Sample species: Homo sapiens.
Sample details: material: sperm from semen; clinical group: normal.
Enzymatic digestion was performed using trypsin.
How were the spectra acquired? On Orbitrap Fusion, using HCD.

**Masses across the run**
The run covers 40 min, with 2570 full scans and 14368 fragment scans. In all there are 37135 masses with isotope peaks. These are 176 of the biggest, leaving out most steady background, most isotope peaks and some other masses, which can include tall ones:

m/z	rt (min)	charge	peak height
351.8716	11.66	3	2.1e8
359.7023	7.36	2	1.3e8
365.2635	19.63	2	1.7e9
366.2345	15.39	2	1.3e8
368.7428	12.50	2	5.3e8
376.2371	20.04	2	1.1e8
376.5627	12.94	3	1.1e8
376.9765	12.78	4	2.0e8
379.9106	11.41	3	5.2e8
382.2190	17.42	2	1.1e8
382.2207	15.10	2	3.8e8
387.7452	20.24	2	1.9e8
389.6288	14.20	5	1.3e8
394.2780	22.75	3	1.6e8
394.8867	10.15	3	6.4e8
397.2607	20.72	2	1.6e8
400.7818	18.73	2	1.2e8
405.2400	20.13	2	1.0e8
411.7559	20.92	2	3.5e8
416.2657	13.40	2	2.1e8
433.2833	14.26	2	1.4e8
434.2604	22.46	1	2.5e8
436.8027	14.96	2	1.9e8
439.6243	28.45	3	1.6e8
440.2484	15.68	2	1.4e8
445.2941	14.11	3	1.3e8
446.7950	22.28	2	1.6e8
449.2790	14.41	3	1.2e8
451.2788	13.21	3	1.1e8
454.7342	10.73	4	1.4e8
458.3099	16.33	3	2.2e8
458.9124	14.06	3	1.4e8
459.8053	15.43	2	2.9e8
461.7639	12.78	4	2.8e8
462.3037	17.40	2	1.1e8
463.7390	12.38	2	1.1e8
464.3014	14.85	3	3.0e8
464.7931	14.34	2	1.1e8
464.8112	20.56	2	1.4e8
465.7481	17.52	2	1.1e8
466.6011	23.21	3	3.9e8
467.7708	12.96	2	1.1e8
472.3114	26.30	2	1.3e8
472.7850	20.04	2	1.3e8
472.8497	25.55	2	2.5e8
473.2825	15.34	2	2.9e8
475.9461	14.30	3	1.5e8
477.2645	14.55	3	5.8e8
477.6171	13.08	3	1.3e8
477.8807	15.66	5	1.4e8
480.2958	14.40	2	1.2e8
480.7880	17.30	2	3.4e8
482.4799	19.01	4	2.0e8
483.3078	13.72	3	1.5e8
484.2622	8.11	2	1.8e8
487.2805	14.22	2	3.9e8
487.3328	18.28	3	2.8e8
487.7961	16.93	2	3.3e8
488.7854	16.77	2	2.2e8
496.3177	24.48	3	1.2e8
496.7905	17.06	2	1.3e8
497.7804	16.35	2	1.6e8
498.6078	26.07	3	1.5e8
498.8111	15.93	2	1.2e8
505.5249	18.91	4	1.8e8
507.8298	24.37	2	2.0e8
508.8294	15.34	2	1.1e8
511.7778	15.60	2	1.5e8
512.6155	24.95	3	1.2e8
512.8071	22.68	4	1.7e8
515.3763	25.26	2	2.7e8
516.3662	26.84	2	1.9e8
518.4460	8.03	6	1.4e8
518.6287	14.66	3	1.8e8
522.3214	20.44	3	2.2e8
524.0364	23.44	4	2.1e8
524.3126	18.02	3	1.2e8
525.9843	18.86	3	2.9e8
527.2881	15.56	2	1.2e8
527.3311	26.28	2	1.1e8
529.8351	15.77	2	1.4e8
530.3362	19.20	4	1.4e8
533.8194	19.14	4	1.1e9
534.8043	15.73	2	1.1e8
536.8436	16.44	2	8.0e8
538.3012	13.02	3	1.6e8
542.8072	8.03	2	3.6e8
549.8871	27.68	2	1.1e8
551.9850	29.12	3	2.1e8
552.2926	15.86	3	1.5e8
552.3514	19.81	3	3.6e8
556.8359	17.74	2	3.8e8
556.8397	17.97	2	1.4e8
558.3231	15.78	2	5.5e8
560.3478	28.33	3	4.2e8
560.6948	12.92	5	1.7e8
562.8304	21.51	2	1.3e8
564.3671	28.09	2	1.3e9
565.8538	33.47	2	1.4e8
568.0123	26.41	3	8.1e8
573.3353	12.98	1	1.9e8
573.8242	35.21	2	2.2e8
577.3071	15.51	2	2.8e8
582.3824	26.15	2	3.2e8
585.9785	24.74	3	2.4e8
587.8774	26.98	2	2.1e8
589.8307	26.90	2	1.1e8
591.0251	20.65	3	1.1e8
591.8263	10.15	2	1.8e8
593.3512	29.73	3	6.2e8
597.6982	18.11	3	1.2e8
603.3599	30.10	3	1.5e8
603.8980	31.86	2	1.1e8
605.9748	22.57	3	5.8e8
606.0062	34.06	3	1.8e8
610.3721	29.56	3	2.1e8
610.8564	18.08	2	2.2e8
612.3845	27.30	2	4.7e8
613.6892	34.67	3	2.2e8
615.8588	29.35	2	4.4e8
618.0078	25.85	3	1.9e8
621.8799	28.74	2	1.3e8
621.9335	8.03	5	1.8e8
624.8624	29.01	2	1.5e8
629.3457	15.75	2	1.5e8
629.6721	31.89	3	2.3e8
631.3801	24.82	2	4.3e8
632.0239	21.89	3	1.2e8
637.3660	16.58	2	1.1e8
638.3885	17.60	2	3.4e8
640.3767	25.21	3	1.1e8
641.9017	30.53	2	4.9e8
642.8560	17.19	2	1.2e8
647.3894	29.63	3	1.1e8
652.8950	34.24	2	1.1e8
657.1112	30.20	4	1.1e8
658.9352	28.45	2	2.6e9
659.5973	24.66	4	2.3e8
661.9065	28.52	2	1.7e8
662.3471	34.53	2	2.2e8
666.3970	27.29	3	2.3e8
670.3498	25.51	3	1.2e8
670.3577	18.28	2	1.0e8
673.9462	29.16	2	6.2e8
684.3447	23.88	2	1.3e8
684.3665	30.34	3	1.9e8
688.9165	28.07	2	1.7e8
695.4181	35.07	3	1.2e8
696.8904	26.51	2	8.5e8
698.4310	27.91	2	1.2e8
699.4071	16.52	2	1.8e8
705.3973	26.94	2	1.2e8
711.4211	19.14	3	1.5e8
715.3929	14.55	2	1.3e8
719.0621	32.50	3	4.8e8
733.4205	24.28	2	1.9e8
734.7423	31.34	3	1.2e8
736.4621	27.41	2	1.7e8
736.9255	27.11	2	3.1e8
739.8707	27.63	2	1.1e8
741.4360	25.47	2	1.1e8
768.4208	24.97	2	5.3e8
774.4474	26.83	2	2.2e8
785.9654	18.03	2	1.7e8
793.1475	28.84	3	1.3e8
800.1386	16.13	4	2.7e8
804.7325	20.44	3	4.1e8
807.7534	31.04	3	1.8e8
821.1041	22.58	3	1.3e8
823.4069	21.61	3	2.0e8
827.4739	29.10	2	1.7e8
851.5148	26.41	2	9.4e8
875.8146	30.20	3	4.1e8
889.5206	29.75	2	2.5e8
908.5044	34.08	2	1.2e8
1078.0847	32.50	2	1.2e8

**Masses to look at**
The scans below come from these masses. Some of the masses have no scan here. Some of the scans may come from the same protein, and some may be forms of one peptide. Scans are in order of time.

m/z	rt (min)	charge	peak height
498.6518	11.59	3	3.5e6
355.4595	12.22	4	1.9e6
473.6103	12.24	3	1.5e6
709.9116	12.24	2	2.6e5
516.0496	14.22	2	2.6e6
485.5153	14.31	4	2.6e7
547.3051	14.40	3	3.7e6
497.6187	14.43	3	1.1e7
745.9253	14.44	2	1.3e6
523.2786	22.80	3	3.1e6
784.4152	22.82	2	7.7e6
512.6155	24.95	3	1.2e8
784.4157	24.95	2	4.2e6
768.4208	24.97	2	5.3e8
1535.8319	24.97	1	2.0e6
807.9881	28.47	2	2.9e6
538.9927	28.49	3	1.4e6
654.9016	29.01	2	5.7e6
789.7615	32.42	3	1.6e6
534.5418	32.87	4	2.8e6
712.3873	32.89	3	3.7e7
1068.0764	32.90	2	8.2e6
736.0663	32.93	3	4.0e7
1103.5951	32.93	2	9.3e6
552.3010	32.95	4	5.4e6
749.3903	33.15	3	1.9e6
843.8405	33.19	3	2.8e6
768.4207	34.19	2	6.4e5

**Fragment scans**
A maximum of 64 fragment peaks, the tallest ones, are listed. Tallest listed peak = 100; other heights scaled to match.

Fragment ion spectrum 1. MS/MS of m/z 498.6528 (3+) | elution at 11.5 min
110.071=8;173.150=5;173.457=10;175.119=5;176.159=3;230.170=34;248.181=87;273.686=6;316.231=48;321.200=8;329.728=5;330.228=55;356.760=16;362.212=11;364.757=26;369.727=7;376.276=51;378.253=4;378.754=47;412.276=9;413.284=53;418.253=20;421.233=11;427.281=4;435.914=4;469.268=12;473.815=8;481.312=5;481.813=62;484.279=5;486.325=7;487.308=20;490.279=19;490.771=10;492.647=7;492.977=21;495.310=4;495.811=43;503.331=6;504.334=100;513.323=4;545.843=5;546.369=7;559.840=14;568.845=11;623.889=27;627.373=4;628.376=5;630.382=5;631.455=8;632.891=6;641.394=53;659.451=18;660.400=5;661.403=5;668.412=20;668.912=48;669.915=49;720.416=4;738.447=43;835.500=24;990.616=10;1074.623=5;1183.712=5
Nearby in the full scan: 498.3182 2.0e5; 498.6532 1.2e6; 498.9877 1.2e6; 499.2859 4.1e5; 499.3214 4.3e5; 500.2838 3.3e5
Match: unidentified

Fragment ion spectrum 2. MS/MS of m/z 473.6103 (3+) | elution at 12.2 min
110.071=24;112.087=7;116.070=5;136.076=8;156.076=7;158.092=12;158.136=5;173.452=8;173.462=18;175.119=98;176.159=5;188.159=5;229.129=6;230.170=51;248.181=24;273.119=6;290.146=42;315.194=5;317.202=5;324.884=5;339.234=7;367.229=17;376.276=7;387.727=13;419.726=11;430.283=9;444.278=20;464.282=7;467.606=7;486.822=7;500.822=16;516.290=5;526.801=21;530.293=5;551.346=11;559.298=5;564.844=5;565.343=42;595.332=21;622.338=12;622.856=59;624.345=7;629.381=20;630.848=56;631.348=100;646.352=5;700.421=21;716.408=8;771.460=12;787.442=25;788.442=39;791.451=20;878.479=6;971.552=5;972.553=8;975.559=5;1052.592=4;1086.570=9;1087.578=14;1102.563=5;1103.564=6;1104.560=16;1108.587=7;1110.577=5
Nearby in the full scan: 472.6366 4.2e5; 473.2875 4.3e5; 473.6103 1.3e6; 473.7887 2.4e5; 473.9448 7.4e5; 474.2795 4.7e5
Match: [+229.1629]-HYK[+229.1629]IEDR (prob. 0.99)
Protein: RNA transcription, translation and transport factor protein (RTRAF, Q9Y224)
Assignments:
  175.12 y1
  290.15 y2
  1052.59 y6
  526.80 y6^2
  367.23 b1
  530.29 b2
  444.28 b3^2
  500.82 b4^2
  565.34 b5^2
  622.86 b6^2
  158.09 y1-NH3
  273.12 y2-NH3
  339.23 a1
  467.61 precursor-H2O^3
  110.07 immonium H
  112.09 immonium R-NH3
  136.08 immonium Y
  230.17 cleaved tag
Further peaks fit a co-eluting peptide: [+229.1629]-SLAQAAR (2+), giving b2 430.28, y5 516.29, b4 629.38, b5 700.42, b6 771.46

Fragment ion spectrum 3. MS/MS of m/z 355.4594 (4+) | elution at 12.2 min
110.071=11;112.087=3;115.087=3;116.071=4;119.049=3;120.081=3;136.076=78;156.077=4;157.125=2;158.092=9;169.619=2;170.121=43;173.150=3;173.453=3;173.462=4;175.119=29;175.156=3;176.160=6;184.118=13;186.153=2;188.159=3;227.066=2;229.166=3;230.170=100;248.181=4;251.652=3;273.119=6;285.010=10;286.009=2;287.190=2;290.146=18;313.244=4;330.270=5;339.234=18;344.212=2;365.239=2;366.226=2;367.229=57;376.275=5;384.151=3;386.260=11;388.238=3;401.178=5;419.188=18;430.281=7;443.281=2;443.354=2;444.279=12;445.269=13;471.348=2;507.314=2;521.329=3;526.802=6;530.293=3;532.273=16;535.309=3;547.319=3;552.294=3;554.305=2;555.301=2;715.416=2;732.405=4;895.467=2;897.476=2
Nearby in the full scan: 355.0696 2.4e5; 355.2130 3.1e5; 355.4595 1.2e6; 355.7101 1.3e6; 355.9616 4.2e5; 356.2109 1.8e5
The same neutral mass as scan 2, at another charge and at about the same time. The peaks in common include that scan's b1, b2, b3^2, y1, y2 and y6^2.
Match: [+229.1629]-HYK[+229.1629]IEDR (prob. 0.99)
Protein: RNA transcription, translation and transport factor protein (RTRAF, Q9Y224)
Assignments:
  175.12 y1
  290.15 y2
  419.19 y3
  532.27 y4
  445.27 y5^2
  526.80 y6^2
  367.23 b1
  184.12 b1^2
  530.29 b2
  444.28 b3^2
  158.09 y1-NH3
  273.12 y2-NH3
  401.18 y3-H2O
  339.23 a1
  443.35 internal K[+229.1629]I-CO
  471.35 internal K[+229.1629]I
  521.33 internal YK[+229.1629]
  715.42 internal K[+229.1629]IED
  110.07 immonium H
  112.09 immonium R-NH3
  136.08 immonium Y
  230.17 cleaved tag

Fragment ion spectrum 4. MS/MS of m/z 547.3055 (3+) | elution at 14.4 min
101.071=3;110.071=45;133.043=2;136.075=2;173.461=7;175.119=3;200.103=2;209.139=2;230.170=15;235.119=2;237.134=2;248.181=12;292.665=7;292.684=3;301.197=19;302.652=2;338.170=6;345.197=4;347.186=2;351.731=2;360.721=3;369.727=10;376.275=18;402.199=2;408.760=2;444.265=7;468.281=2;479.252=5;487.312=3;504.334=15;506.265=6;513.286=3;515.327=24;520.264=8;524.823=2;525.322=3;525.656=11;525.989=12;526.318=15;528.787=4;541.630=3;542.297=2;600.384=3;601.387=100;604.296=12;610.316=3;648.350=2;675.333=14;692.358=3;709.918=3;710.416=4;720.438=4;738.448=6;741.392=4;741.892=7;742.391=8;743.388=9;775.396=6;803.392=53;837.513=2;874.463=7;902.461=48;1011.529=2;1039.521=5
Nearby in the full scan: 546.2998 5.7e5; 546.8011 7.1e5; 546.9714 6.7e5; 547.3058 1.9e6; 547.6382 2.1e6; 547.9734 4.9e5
Match: [+229.1629]-DVC[+57.0215]AQVHPQK[+229.1629] (prob. 0.99)
Protein: Prostate-specific antigen (KLK3, P07288)
Assignments:
  376.28 y1
  504.33 y2
  601.39 y3
  301.20 y3^2
  738.45 y4
  369.73 y4^2
  837.51 y5
  345.20 b1
  444.27 b2
  604.30 b3
  675.33 b4
  803.39 b5
  902.46 b6
  1039.52 b7
  520.26 b7^2
  487.31 y2-NH3
  292.68 y3-NH3^2
  720.44 y4-H2O
  775.40 a5
  874.46 a6
  1011.53 a7
  541.63 precursor-NH3^3
  200.10 internal AQ
  209.14 internal VH-CO
  235.12 internal HP
  237.13 internal VH
  101.07 immonium Q
  110.07 immonium H
  133.04 immonium C(cam)
  230.17 cleaved tag

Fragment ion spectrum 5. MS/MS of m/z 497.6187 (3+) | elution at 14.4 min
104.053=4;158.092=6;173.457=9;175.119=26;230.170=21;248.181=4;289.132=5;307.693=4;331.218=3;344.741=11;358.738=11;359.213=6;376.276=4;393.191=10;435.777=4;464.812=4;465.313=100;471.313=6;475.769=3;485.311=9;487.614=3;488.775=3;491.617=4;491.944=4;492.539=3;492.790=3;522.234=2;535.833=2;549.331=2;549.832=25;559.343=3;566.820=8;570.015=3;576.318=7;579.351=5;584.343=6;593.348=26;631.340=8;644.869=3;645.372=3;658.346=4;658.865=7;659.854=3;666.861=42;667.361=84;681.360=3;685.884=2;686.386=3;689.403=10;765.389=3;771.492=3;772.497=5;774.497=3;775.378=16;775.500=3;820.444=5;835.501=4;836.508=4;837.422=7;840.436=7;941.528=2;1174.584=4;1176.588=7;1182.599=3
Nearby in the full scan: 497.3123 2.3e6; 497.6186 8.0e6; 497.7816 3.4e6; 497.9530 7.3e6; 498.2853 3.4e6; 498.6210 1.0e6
Match: [+229.1629]-EK[+229.1629]PGVESMR (prob. 0.99)
Protein: Nck-associated protein 1 (NCKAP1, Q9Y2A7)
Assignments:
  175.12 y1
  393.19 y3
  522.23 y4
  775.38 y7
  566.82 y8^2
  359.21 b1
  358.74 b2^2
  435.78 b4^2
  485.31 b5^2
  549.83 b6^2
  593.35 b7^2
  658.87 b8^2
  158.09 y1-NH3
  289.13 y2-NH3
  584.34 b7-H2O^2
  331.22 a1
  491.62 precursor-H2O^3
  491.94 precursor-NH3^3
  104.05 immonium M
  230.17 cleaved tag

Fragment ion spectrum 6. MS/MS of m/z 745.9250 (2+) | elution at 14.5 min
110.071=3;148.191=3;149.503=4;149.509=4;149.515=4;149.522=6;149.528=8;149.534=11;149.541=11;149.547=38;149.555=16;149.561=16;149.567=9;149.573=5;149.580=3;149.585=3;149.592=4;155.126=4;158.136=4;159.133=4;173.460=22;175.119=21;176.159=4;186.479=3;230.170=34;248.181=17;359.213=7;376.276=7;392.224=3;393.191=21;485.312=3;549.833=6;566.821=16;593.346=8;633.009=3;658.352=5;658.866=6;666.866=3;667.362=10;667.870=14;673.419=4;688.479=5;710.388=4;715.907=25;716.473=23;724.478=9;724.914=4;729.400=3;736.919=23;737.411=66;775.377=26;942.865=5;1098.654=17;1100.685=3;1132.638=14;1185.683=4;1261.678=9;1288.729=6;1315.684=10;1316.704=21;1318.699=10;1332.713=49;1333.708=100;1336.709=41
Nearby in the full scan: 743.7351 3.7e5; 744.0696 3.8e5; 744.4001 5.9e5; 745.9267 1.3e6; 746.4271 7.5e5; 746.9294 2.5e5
The same neutral mass as scan 5, in a different charge state and at about the same time. The peaks in common include scan 5's b5^2, b6^2, b7^2, b8^2, y1, y3, y7 and y8^2.
Match: [+229.1629]-EK[+229.1629]PGVESMR (prob. 0.98)
Protein: Nck-associated protein 1 (NCKAP1, Q9Y2A7)
Assignments:
  175.12 y1
  393.19 y3
  775.38 y7
  1132.64 y8
  566.82 y8^2
  359.21 b1
  716.47 b2
  485.31 b5^2
  1098.65 b6
  549.83 b6^2
  1185.68 b7
  593.35 b7^2
  658.87 b8^2
  688.48 a2
  736.92 precursor-H2O^2
  737.41 precursor-NH3^2
  230.17 cleaved tag

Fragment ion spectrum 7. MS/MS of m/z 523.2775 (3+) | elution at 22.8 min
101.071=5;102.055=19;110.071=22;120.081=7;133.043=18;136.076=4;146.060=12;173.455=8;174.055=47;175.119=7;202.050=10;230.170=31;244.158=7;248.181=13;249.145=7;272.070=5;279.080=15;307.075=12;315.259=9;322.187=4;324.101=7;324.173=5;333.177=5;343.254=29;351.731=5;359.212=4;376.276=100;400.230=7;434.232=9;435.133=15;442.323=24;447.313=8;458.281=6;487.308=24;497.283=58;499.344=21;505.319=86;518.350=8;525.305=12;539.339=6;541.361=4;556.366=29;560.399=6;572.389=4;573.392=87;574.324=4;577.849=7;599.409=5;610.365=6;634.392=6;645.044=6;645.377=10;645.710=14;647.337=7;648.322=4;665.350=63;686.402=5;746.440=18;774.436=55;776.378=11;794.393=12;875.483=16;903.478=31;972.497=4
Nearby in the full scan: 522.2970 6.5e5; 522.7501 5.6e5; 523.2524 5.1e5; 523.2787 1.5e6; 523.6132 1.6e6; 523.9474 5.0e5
Match: [+229.1629]-IVGGW[+31.9898]EC[+57.0215]EK[+229.1629] (prob. 0.90)
Protein: Prostate-specific antigen (KLK3, P07288) (or a close relative)
Assignments:
  376.28 y1
  505.32 y2
  665.35 y3
  333.18 y3^2
  794.39 y4
  343.25 b1
  442.32 b2
  499.34 b3
  556.37 b4
  774.44 b5
  903.48 b6
  487.31 y2-H2O
  244.16 y2-H2O^2
  647.34 y3-H2O
  648.32 y3-NH3
  324.17 y3-H2O^2
  776.38 y4-H2O
  315.26 a1
  746.44 a5
  875.48 a6
  102.06 immonium E
  133.04 immonium C(cam)
  230.17 cleaved tag

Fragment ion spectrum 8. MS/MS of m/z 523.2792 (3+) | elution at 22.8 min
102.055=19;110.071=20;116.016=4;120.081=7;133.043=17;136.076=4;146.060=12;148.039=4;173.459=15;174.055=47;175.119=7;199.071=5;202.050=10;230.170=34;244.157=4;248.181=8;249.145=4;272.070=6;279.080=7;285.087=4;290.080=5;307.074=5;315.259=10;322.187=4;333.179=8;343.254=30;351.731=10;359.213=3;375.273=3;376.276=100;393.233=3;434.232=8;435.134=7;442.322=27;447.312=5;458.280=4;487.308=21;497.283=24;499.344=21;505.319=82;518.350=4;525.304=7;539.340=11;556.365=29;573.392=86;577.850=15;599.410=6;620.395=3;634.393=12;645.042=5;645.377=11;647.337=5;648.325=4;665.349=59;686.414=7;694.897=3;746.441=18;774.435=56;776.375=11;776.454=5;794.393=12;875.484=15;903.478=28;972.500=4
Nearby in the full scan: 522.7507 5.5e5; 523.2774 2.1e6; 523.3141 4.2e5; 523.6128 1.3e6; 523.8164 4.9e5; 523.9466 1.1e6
Same precursor as scan 7 and at about the same time. Shared peaks include that scan's b4, b5, b6, y1, y2, y3, y3^2 and y4.
Match: [+229.1629]-IVGGW[+31.9898]EC[+57.0215]EK[+229.1629] (prob. 0.90)
Protein: Prostate-specific antigen (KLK3, P07288) (or a close relative)
Assignments:
  376.28 y1
  505.32 y2
  665.35 y3
  333.18 y3^2
  794.39 y4
  343.25 b1
  442.32 b2
  499.34 b3
  556.37 b4
  774.44 b5
  903.48 b6
  487.31 y2-H2O
  244.16 y2-H2O^2
  647.34 y3-H2O
  648.33 y3-NH3
  776.38 y4-H2O
  315.26 a1
  746.44 a5
  875.48 a6
  272.07 internal EC[+57.0215]-H2O
  290.08 internal EC[+57.0215]
  102.06 immonium E
  133.04 immonium C(cam)
  230.17 cleaved tag

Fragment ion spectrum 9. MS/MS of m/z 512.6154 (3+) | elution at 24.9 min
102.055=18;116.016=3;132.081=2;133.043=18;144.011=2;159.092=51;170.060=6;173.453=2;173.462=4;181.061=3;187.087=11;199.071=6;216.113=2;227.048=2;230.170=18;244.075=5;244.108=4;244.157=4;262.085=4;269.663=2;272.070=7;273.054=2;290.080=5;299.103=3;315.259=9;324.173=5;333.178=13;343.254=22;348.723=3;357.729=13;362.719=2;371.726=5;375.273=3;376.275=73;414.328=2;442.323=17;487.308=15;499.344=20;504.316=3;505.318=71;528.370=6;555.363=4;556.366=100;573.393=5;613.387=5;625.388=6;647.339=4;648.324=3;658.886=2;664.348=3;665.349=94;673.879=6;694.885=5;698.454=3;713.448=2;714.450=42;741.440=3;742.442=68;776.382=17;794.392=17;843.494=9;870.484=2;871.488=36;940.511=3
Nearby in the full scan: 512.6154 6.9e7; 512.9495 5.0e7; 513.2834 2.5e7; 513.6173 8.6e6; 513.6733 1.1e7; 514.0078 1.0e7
Relative to scan 7, this peptide measures about 31.99 Da lighter. The peaks in common include scan 7's b2, b3, b4, y1, y2, y3, y3^2 and y4. Shifted by that mass: that scan's b5 to 742.44, b6 to 871.49.
Match: [+229.1629]-IVGGWEC[+57.0215]EK[+229.1629] (prob. 0.99)
Protein: Prostate-specific antigen (KLK3, P07288) (or a close relative)
Assignments:
  376.28 y1
  505.32 y2
  665.35 y3
  333.18 y3^2
  794.39 y4
  343.25 b1
  442.32 b2
  499.34 b3
  556.37 b4
  742.44 b5
  871.49 b6
  487.31 y2-H2O
  244.16 y2-H2O^2
  647.34 y3-H2O
  648.32 y3-NH3
  324.17 y3-H2O^2
  776.38 y4-H2O
  315.26 a1
  414.33 a2
  528.37 a4
  714.45 a5
  843.49 a6
  216.11 internal GW-CO
  244.11 internal GW
  262.09 internal EC[+57.0215]-CO
  272.07 internal EC[+57.0215]-H2O
  290.08 internal EC[+57.0215]
  102.06 immonium E
  133.04 immonium C(cam)
  159.09 immonium W
  230.17 cleaved tag

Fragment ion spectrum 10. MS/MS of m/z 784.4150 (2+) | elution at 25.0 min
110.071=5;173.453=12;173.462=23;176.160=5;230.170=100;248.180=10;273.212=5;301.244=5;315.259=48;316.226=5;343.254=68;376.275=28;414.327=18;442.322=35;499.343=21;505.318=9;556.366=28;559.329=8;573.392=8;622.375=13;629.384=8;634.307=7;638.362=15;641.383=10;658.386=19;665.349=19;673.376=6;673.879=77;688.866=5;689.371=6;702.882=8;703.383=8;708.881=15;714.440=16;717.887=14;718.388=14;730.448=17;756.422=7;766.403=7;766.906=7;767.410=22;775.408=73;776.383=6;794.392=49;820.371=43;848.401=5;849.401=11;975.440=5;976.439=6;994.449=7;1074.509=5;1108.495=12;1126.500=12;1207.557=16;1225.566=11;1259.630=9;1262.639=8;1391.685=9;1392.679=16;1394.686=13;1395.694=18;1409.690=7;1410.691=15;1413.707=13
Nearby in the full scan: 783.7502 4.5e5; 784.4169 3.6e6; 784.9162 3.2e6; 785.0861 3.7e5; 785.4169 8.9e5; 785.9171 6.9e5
The same neutral mass as scan 8, at another charge, but 2 min later. Shared peaks include scan 8's b1, b2, b3, b4, y1, y2, y3 and y4.
Match: [+229.1629]-IVGGW[+31.9898]EC[+57.0215]EK[+229.1629] (prob. 0.90)
Protein: Prostate-specific antigen (KLK3, P07288) (or a close relative)
Assignments:
  376.28 y1
  505.32 y2
  665.35 y3
  794.39 y4
  1126.50 y7
  1225.57 y8
  343.25 b1
  442.32 b2
  499.34 b3
  556.37 b4
  776.38 y4-H2O
  994.45 y5-H2O
  1108.50 y7-H2O
  1207.56 y8-H2O
  756.42 b5-H2O
  315.26 a1
  414.33 a2
  775.41 precursor-H2O^2
  230.17 cleaved tag

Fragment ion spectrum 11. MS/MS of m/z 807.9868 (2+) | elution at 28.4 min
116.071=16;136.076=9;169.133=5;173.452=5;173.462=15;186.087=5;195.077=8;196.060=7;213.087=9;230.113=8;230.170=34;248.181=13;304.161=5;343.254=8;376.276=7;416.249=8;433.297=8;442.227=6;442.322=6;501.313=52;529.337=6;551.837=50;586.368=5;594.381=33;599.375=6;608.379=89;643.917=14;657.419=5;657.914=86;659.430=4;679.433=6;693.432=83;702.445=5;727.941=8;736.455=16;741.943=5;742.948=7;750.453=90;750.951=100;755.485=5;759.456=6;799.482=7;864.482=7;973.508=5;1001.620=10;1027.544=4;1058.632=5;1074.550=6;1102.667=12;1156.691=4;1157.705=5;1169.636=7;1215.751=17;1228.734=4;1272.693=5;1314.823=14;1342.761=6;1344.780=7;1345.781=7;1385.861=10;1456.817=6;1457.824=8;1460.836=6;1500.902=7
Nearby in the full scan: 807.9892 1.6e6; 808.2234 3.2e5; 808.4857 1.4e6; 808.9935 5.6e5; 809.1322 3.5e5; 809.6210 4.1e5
Match: [+229.1629]-WIK[+229.1629]DTIVANP (prob. 0.99)
Protein: Prostate-specific antigen (KLK3, P07288)
Assignments:
  116.07 y1
  230.11 y2
  416.25 b1
  529.34 b2
  1001.62 b4
  1102.67 b5
  551.84 b5^2
  1215.75 b6
  608.38 b6^2
  1314.82 b7
  657.91 b7^2
  1385.86 b8
  693.43 b8^2
  750.45 b9^2
  213.09 y2-NH3
  599.38 b6-H2O^2
  741.94 b9-NH3^2
  186.09 internal AN
  230.17 cleaved tag
  750.95 b9^2+i

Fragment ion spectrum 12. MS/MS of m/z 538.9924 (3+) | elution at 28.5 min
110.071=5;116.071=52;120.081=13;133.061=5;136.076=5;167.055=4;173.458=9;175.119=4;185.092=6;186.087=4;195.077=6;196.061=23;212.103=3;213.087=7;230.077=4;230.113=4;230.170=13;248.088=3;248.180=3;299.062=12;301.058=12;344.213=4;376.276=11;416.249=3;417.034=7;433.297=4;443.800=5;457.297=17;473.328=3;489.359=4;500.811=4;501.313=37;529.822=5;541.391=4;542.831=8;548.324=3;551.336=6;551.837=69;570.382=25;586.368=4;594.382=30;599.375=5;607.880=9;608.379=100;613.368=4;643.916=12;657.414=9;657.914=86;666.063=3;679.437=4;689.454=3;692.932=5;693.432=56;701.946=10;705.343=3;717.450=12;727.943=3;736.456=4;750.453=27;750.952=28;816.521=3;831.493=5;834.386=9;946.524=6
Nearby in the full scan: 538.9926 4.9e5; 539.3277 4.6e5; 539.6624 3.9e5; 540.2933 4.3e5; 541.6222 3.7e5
Same neutral mass as scan 11, in a different charge state and at about the same time. The peaks in common include scan 11's b1, b5^2, b6^2, b7^2, b8^2, b9^2, y1 and y2.
Match: [+229.1629]-WIK[+229.1629]DTIVANP (prob. 0.99)
Protein: Prostate-specific antigen (KLK3, P07288)
Assignments:
  116.07 y1
  230.11 y2
  416.25 b1
  443.80 b3^2
  501.31 b4^2
  551.84 b5^2
  608.38 b6^2
  657.91 b7^2
  693.43 b8^2
  750.45 b9^2
  212.10 y2-H2O
  213.09 y2-NH3
  542.83 b5-H2O^2
  599.38 b6-H2O^2
  186.09 internal AN
  230.17 cleaved tag
  750.95 b9^2+i

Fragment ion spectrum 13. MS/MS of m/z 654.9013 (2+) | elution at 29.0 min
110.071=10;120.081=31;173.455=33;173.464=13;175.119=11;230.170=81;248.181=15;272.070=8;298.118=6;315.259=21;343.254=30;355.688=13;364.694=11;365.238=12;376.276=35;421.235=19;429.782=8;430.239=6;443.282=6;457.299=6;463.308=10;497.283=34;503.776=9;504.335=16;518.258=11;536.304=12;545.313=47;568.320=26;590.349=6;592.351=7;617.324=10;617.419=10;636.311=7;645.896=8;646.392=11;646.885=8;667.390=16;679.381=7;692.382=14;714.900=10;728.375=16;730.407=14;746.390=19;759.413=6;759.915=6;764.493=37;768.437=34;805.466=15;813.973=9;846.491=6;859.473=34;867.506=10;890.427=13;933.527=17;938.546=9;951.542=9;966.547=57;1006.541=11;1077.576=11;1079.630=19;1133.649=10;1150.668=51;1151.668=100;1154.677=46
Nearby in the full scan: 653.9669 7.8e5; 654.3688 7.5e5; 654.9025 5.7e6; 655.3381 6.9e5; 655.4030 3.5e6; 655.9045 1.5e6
Match: [+229.1629]-ISDFLQK[+229.1629] (prob. 0.95)
Protein: TBC1 domain family member 9B (TBC1D9B, Q66K14)
Assignments:
  376.28 y1
  504.34 y2
  617.42 y3
  764.49 y4
  966.55 y6
  343.25 b1
  545.31 b3
  692.38 b4
  805.47 b5
  933.53 b6
  315.26 a1
  645.90 precursor-H2O^2
  646.39 precursor-NH3^2
  120.08 immonium F
  230.17 cleaved tag

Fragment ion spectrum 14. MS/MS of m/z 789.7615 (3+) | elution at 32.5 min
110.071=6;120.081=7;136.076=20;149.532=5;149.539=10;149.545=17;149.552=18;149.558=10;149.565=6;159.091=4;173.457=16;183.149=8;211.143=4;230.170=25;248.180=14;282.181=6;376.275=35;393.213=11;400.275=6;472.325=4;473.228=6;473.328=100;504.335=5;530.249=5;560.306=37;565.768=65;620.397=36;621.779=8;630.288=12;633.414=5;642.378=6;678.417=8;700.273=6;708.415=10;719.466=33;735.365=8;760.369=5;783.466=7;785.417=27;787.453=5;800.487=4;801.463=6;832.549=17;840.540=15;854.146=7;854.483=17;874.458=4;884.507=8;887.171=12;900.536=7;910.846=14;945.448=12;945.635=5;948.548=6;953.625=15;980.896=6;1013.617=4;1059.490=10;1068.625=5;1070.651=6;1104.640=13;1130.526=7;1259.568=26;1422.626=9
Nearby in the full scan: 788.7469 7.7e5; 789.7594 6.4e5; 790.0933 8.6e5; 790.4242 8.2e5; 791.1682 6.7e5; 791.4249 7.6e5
Match: [+229.1629]-VAC[+57.0215]PQC[+57.0215]NAEYLIVFPK[+229.1629] (prob. 0.99)
Protein: E3 ubiquitin-protein ligase MARCHF5 (MARCHF5, Q9NX47)
Assignments:
  376.28 y1
  473.33 y2
  620.40 y3
  719.47 y4
  832.55 y5
  945.64 y6
  400.28 b2
  560.31 b3
  785.42 b5
  945.45 b6
  1059.49 b7
  1130.53 b8
  1259.57 b9
  1422.63 b10
  700.27 internal PQC[+57.0215]NAE
  120.08 immonium F
  136.08 immonium Y
  230.17 cleaved tag

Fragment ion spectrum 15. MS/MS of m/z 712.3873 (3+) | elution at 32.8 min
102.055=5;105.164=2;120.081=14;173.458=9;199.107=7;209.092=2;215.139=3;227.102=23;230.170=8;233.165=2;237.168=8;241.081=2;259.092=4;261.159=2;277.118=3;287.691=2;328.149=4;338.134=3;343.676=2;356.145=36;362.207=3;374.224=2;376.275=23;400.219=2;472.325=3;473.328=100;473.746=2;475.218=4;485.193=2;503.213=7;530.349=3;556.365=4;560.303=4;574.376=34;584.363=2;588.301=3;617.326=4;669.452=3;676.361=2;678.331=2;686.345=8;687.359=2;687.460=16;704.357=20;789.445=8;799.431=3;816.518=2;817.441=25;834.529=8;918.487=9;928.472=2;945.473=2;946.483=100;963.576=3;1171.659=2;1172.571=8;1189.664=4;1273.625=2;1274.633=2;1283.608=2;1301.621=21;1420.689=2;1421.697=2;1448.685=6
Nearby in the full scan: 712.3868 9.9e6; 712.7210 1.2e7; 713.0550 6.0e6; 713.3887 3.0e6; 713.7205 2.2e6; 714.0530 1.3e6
Match: [+229.1629]-SGWGSIEPEEFLTPK[+229.1629] (prob. 0.99)
Protein: Prostate-specific antigen (KLK3, P07288)
Assignments:
  376.28 y1
  473.33 y2
  237.17 y2^2
  574.38 y3
  287.69 y3^2
  687.46 y4
  834.53 y5
  963.58 y6
  1189.66 y8
  374.22 b2
  560.30 b3
  617.33 b4
  704.36 b5
  817.44 b6
  946.48 b7
  1172.57 b9
  1301.62 b10
  1448.69 b11
  556.37 y3-H2O
  669.45 y4-H2O
  816.52 y5-H2O
  1171.66 y8-H2O
  686.35 b5-H2O
  799.43 b6-H2O
  928.47 b7-H2O
  1283.61 b10-H2O
  676.36 a5
  789.45 a6
  918.49 a7
  1273.63 a10
  1420.69 a11
  199.11 internal TP
  209.09 internal EP-H2O
  215.14 internal LT
  227.10 internal EP
  233.17 internal FL-CO
  241.08 internal EE-H2O
  259.09 internal EE
  261.16 internal FL
  277.12 internal EF
  338.13 internal EPE-H2O
  356.15 internal EPE
  362.21 internal FLT
  503.21 internal PEEF
  102.06 immonium E
  120.08 immonium F
  230.17 cleaved tag
  1274.63 a10+i
  1421.70 a11+i

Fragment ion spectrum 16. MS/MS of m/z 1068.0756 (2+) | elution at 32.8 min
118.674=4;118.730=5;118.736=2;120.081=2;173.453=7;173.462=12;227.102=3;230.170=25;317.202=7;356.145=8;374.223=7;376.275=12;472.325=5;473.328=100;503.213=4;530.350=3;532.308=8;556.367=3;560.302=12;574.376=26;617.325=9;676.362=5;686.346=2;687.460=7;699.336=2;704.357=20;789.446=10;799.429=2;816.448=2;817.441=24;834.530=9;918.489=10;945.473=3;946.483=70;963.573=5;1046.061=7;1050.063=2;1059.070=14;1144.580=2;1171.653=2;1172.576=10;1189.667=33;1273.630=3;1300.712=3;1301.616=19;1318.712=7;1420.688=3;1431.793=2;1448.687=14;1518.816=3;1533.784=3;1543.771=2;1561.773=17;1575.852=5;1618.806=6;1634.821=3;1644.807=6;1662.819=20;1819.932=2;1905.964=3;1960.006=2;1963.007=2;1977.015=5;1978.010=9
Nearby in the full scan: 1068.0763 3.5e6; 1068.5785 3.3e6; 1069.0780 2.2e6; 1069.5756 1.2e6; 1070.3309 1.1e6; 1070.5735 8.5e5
Same neutral mass as scan 15, at another charge and at about the same time. The peaks in common include that scan's b11, y1, y2, y3, y4, y5, y6 and y8.
Match: [+229.1629]-SGWGSIEPEEFLTPK[+229.1629] (prob. 0.99)
Protein: Prostate-specific antigen (KLK3, P07288)
Assignments:
  376.28 y1
  473.33 y2
  574.38 y3
  687.46 y4
  834.53 y5
  963.57 y6
  1189.67 y8
  1318.71 y9
  1431.79 y10
  1518.82 y11
  1575.85 y12
  317.20 b1
  374.22 b2
  560.30 b3
  617.33 b4
  704.36 b5
  817.44 b6
  946.48 b7
  1172.58 b9
  1301.62 b10
  1448.69 b11
  1561.77 b12
  1662.82 b13
  556.37 y3-H2O
  1171.65 y8-H2O
  686.35 b5-H2O
  799.43 b6-H2O
  1543.77 b12-H2O
  1644.81 b13-H2O
  532.31 a3
  676.36 a5
  789.45 a6
  918.49 a7
  1144.58 a9
  1273.63 a10
  1420.69 a11
  1533.78 a12
  1634.82 a13
  1059.07 precursor-H2O^2
  227.10 internal EP
  356.15 internal EPE
  503.21 internal PEEF
  120.08 immonium F
  230.17 cleaved tag

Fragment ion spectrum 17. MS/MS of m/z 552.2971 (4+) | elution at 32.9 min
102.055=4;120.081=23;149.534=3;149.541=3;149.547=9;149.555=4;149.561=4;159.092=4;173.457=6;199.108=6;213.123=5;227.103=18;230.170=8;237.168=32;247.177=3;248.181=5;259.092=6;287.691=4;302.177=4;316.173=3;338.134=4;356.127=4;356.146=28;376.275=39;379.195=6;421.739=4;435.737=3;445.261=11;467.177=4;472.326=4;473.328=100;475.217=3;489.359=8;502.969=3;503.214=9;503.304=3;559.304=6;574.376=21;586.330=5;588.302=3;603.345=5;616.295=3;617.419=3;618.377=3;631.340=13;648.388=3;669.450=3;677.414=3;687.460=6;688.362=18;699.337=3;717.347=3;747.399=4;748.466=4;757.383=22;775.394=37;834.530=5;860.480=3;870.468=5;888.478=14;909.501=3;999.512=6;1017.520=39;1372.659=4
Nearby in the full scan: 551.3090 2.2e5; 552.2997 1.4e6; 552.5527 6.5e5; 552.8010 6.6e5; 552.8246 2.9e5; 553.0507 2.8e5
Relative to scan 15, the neutral mass is about 71.02 Da heavier. The peaks in common include that scan's y1, y2, y2^2, y3, y3^2, y4 and y5. Moved by the same mass: scan 15's b4 to 688.36 (b5 here), b5 to 775.39 (b6 here), b6 to 888.48 (b7 here), b7 to 1017.52 (b8 here), b10 to 1372.66 (b11 here).
Match: [+229.1629]-ASGWGSIEPEEFLTPK[+229.1629] (prob. 0.90)
Protein: Prostate-specific antigen (KLK3, P07288)
Assignments:
  376.28 y1
  473.33 y2
  237.17 y2^2
  574.38 y3
  287.69 y3^2
  687.46 y4
  834.53 y5
  445.26 b3
  631.34 b4
  688.36 b5
  775.39 b6
  888.48 b7
  1017.52 b8
  1372.66 b11
  669.45 y4-H2O
  586.33 y8-H2O^2
  757.38 b6-H2O
  870.47 b7-H2O
  999.51 b8-H2O
  603.35 a4
  747.40 a6
  860.48 a7
  199.11 internal TP
  227.10 internal EP
  259.09 internal EE
  338.13 internal EPE-H2O
  356.15 internal EPE
  503.21 internal PEEF
  616.30 internal PEEFL
  717.35 internal PEEFLT
  102.06 immonium E
  120.08 immonium F
  159.09 immonium W
  230.17 cleaved tag

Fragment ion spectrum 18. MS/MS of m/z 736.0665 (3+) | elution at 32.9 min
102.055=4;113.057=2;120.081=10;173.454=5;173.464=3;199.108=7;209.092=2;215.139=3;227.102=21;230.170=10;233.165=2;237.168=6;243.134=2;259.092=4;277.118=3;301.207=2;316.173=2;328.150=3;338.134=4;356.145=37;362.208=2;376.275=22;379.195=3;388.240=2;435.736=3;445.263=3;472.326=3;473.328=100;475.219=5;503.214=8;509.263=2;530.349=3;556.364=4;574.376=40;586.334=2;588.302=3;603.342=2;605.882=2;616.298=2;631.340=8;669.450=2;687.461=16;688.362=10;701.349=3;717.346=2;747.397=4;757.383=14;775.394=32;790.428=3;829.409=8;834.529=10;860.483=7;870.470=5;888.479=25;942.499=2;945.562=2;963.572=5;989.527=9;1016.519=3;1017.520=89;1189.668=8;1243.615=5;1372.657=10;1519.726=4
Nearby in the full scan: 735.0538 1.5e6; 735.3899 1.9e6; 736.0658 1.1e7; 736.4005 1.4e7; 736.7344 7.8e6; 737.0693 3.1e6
The same neutral mass as scan 17, at another charge and at about the same time. Recurring here: that scan's b8, b11, y1, y2, y2^2, y3, y4 and y5.
Match: [+229.1629]-ASGWGSIEPEEFLTPK[+229.1629] (prob. 0.99)
Protein: Prostate-specific antigen (KLK3, P07288)
Assignments:
  376.28 y1
  473.33 y2
  237.17 y2^2
  574.38 y3
  687.46 y4
  834.53 y5
  963.57 y6
  1189.67 y8
  301.21 b1
  388.24 b2
  445.26 b3
  631.34 b4
  688.36 b5
  775.39 b6
  888.48 b7
  1017.52 b8
  1243.62 b10
  1372.66 b11
  1519.73 b12
  556.36 y3-H2O
  669.45 y4-H2O
  945.56 y6-H2O
  586.33 y8-H2O^2
  757.38 b6-H2O
  870.47 b7-H2O
  603.34 a4
  747.40 a6
  860.48 a7
  989.53 a8
  199.11 internal TP
  209.09 internal EP-H2O
  215.14 internal LT
  227.10 internal EP
  243.13 internal IE
  259.09 internal EE
  277.12 internal EF
  338.13 internal EPE-H2O
  356.15 internal EPE
  362.21 internal FLT
  503.21 internal PEEF
  616.30 internal PEEFL
  717.35 internal PEEFLT
  102.06 immonium E
  120.08 immonium F
  230.17 cleaved tag

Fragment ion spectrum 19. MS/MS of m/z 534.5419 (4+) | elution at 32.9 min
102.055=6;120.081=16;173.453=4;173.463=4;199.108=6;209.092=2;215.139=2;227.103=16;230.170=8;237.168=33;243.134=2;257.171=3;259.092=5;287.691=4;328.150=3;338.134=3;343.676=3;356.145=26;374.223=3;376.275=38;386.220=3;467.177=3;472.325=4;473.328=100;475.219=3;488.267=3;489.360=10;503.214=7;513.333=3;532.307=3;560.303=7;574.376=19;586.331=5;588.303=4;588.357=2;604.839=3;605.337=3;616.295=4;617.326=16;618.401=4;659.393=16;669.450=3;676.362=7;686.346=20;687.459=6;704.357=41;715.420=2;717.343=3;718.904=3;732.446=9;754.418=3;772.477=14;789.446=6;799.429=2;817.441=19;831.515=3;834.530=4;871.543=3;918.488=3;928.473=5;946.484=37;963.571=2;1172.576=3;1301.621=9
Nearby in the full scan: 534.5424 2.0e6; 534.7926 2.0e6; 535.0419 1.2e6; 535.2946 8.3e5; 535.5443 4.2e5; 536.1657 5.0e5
The same neutral mass as scan 15, at another charge and at about the same time. Recurring here: that scan's y1, y2, y2^2, y3, y3^2, y4, y5 and y6.
Match: [+229.1629]-SGWGSIEPEEFLTPK[+229.1629] (prob. 0.99)
Protein: Prostate-specific antigen (KLK3, P07288)
Assignments:
  376.28 y1
  473.33 y2
  237.17 y2^2
  574.38 y3
  287.69 y3^2
  687.46 y4
  834.53 y5
  963.57 y6
  374.22 b2
  560.30 b3
  617.33 b4
  704.36 b5
  817.44 b6
  946.48 b7
  1172.58 b9
  1301.62 b10
  669.45 y4-H2O
  586.33 y8-H2O^2
  686.35 b5-H2O
  799.43 b6-H2O
  928.47 b7-H2O
  532.31 a3
  676.36 a5
  789.45 a6
  918.49 a7
  199.11 internal TP
  209.09 internal EP-H2O
  215.14 internal LT
  227.10 internal EP
  243.13 internal IE
  259.09 internal EE
  338.13 internal EPE-H2O
  356.15 internal EPE
  503.21 internal PEEF
  616.30 internal PEEFL
  717.34 internal PEEFLT
  102.06 immonium E
  120.08 immonium F
  230.17 cleaved tag

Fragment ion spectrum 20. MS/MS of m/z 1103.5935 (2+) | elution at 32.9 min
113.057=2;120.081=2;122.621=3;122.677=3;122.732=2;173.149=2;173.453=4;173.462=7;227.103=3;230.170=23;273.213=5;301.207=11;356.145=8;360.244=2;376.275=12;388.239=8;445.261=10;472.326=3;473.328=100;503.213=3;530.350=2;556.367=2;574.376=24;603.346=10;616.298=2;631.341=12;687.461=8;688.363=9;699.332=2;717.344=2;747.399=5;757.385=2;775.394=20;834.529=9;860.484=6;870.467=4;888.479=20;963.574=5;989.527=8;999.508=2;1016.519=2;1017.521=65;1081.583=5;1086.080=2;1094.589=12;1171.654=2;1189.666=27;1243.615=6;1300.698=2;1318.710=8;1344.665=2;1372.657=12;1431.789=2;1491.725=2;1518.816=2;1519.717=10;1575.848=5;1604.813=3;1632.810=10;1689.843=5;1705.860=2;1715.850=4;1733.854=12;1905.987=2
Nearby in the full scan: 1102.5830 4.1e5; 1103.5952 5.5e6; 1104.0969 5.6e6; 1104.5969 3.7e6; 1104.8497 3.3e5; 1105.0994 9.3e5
Same neutral mass as scan 18, in a different charge state and at about the same time. Recurring here: scan 18's b12, y1, y2, y3, y4, y5, y6 and y8.
Match: [+229.1629]-ASGWGSIEPEEFLTPK[+229.1629] (prob. 0.99)
Protein: Prostate-specific antigen (KLK3, P07288)
Assignments:
  376.28 y1
  473.33 y2
  574.38 y3
  687.46 y4
  834.53 y5
  963.57 y6
  1189.67 y8
  1318.71 y9
  1431.79 y10
  1518.82 y11
  1575.85 y12
  1905.99 y15
  301.21 b1
  388.24 b2
  445.26 b3
  631.34 b4
  688.36 b5
  775.39 b6
  888.48 b7
  1017.52 b8
  1243.62 b10
  1372.66 b11
  1519.72 b12
  1632.81 b13
  1733.85 b14
  556.37 y3-H2O
  1171.65 y8-H2O
  1300.70 y9-H2O
  757.39 b6-H2O
  870.47 b7-H2O
  999.51 b8-H2O
  1715.85 b14-H2O
  273.21 a1
  360.24 a2
  603.35 a4
  747.40 a6
  860.48 a7
  989.53 a8
  1344.67 a11
  1491.73 a12
  1604.81 a13
  1705.86 a14
  1094.59 precursor-H2O^2
  227.10 internal EP
  356.15 internal EPE
  503.21 internal PEEF
  616.30 internal PEEFL
  717.34 internal PEEFLT
  120.08 immonium F
  230.17 cleaved tag

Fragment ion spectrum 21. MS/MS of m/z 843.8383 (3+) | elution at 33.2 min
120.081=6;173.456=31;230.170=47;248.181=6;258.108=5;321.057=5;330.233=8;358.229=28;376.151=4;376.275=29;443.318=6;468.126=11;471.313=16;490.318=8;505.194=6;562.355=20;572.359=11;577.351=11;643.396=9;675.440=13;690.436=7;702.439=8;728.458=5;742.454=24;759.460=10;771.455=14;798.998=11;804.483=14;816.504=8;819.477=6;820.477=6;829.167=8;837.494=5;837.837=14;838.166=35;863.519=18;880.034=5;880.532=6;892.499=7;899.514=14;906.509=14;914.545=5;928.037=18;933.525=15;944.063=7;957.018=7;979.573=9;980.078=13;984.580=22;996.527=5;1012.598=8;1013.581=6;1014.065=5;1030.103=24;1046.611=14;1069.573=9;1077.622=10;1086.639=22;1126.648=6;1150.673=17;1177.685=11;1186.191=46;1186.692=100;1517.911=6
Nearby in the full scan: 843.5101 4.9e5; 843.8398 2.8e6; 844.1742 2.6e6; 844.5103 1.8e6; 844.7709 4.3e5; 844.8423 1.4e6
Match: [+229.1629]-QITAQQINK[+229.1629]LEELWK[+229.1629] (prob. 0.99)
Protein: Regulator of nonsense transcripts 1 (UPF1, Q92900)
Assignments:
  376.28 y1
  562.36 y2
  675.44 y3
  804.48 y4
  933.53 y5
  1046.61 y6
  702.44 y7^2
  1517.91 y8
  759.46 y8^2
  880.03 y10^2
  944.06 y11^2
  979.57 y12^2
  1030.10 y13^2
  1086.64 y14^2
  358.23 b1
  471.31 b2
  572.36 b3
  643.40 b4
  771.46 b5
  899.51 b6
  1012.60 b7
  1126.65 b8
  742.45 b9^2
  799.00 b10^2
  863.52 b11^2
  928.04 b12^2
  984.58 b13^2
  1077.62 b14^2
  330.23 a1
  443.32 a2
  837.84 precursor-H2O^3
  838.17 precursor-NH3^3
  230.17 cleaved tag
  880.53 y10^2+i
  980.08 y12^2+i

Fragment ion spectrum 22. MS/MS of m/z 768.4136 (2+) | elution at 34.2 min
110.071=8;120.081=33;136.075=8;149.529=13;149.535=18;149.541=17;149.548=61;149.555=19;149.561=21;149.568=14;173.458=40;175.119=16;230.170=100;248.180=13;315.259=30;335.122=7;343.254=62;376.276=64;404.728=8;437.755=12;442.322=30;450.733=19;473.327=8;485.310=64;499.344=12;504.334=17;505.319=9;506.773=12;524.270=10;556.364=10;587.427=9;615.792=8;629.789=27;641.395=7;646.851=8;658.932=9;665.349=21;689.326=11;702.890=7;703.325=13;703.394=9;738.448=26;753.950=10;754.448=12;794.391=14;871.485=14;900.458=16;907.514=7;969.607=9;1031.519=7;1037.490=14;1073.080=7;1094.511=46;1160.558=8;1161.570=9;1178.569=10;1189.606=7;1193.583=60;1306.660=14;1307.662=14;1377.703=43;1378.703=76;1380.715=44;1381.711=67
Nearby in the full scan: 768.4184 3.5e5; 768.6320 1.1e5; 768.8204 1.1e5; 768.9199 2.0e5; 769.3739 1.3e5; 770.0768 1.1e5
The same neutral mass as scan 9, at another charge, but 9 min later. The peaks in common include scan 9's b2, b3, b4, b6, y1, y2, y3 and y4.
Match: [+229.1629]-IVGGWEC[+57.0215]EK[+229.1629] (prob. 0.90)
Protein: Prostate-specific antigen (KLK3, P07288) (or a close relative)
Assignments:
  376.28 y1
  505.32 y2
  665.35 y3
  794.39 y4
  1037.49 y6
  1094.51 y7
  1193.58 y8
  343.25 b1
  442.32 b2
  499.34 b3
  556.36 b4
  871.49 b6
  1031.52 b7
  1160.56 b8
  315.26 a1
  230.17 cleaved tag
  1161.57 b8+i

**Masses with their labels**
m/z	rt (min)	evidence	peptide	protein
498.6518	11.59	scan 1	unlabelled	-
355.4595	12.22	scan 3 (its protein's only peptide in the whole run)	[+229.1629]-HYK[+229.1629]IEDR	RTRAF (rests on one peptide)
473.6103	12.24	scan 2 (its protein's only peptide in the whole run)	[+229.1629]-HYK[+229.1629]IEDR	RTRAF (rests on one peptide)
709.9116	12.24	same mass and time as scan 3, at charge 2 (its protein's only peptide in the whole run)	[+229.1629]-HYK[+229.1629]IEDR	RTRAF (rests on one peptide)
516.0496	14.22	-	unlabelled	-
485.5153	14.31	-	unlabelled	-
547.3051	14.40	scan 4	[+229.1629]-DVC[+57.0215]AQVHPQK[+229.1629]	KLK3
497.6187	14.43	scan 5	[+229.1629]-EK[+229.1629]PGVESMR	NCKAP1
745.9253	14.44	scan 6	[+229.1629]-EK[+229.1629]PGVESMR	NCKAP1
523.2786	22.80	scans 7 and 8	[+229.1629]-IVGGW[+31.9898]EC[+57.0215]EK[+229.1629]	KLK3 (or a close relative)
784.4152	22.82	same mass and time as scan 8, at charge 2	[+229.1629]-IVGGW[+31.9898]EC[+57.0215]EK[+229.1629]	KLK3 (or a close relative)
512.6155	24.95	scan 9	[+229.1629]-IVGGWEC[+57.0215]EK[+229.1629]	KLK3 (or a close relative)
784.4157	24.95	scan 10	[+229.1629]-IVGGW[+31.9898]EC[+57.0215]EK[+229.1629]	KLK3 (or a close relative)
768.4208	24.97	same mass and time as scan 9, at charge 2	[+229.1629]-IVGGWEC[+57.0215]EK[+229.1629]	KLK3 (or a close relative)
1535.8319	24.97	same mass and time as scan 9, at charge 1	[+229.1629]-IVGGWEC[+57.0215]EK[+229.1629]	KLK3 (or a close relative)
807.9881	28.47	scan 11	[+229.1629]-WIK[+229.1629]DTIVANP	KLK3
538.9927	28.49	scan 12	[+229.1629]-WIK[+229.1629]DTIVANP	KLK3
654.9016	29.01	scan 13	[+229.1629]-ISDFLQK[+229.1629]	TBC1D9B
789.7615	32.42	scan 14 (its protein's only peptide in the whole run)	[+229.1629]-VAC[+57.0215]PQC[+57.0215]NAEYLIVFPK[+229.1629]	MARCHF5 (rests on one peptide)
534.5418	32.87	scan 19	[+229.1629]-SGWGSIEPEEFLTPK[+229.1629]	KLK3
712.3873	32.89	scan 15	[+229.1629]-SGWGSIEPEEFLTPK[+229.1629]	KLK3
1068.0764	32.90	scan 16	[+229.1629]-SGWGSIEPEEFLTPK[+229.1629]	KLK3
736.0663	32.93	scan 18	[+229.1629]-ASGWGSIEPEEFLTPK[+229.1629]	KLK3
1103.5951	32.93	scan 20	[+229.1629]-ASGWGSIEPEEFLTPK[+229.1629]	KLK3
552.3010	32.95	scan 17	[+229.1629]-ASGWGSIEPEEFLTPK[+229.1629]	KLK3
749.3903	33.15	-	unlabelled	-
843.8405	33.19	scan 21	[+229.1629]-QITAQQINK[+229.1629]LEELWK[+229.1629]	UPF1
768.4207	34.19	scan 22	[+229.1629]-IVGGWEC[+57.0215]EK[+229.1629]	KLK3 (or a close relative)

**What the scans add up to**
- Scans 4, 7, 8, 9, 10, 11, 12, 15, 16, 17, 18, 19, 20 and 22: 5 peptides of Prostate-specific antigen (KLK3, P07288). These scans cover residues 25-33, 154-169, 182-191 and 252-261 of its 261 residues. 1 of the peptides could also come from a close relative.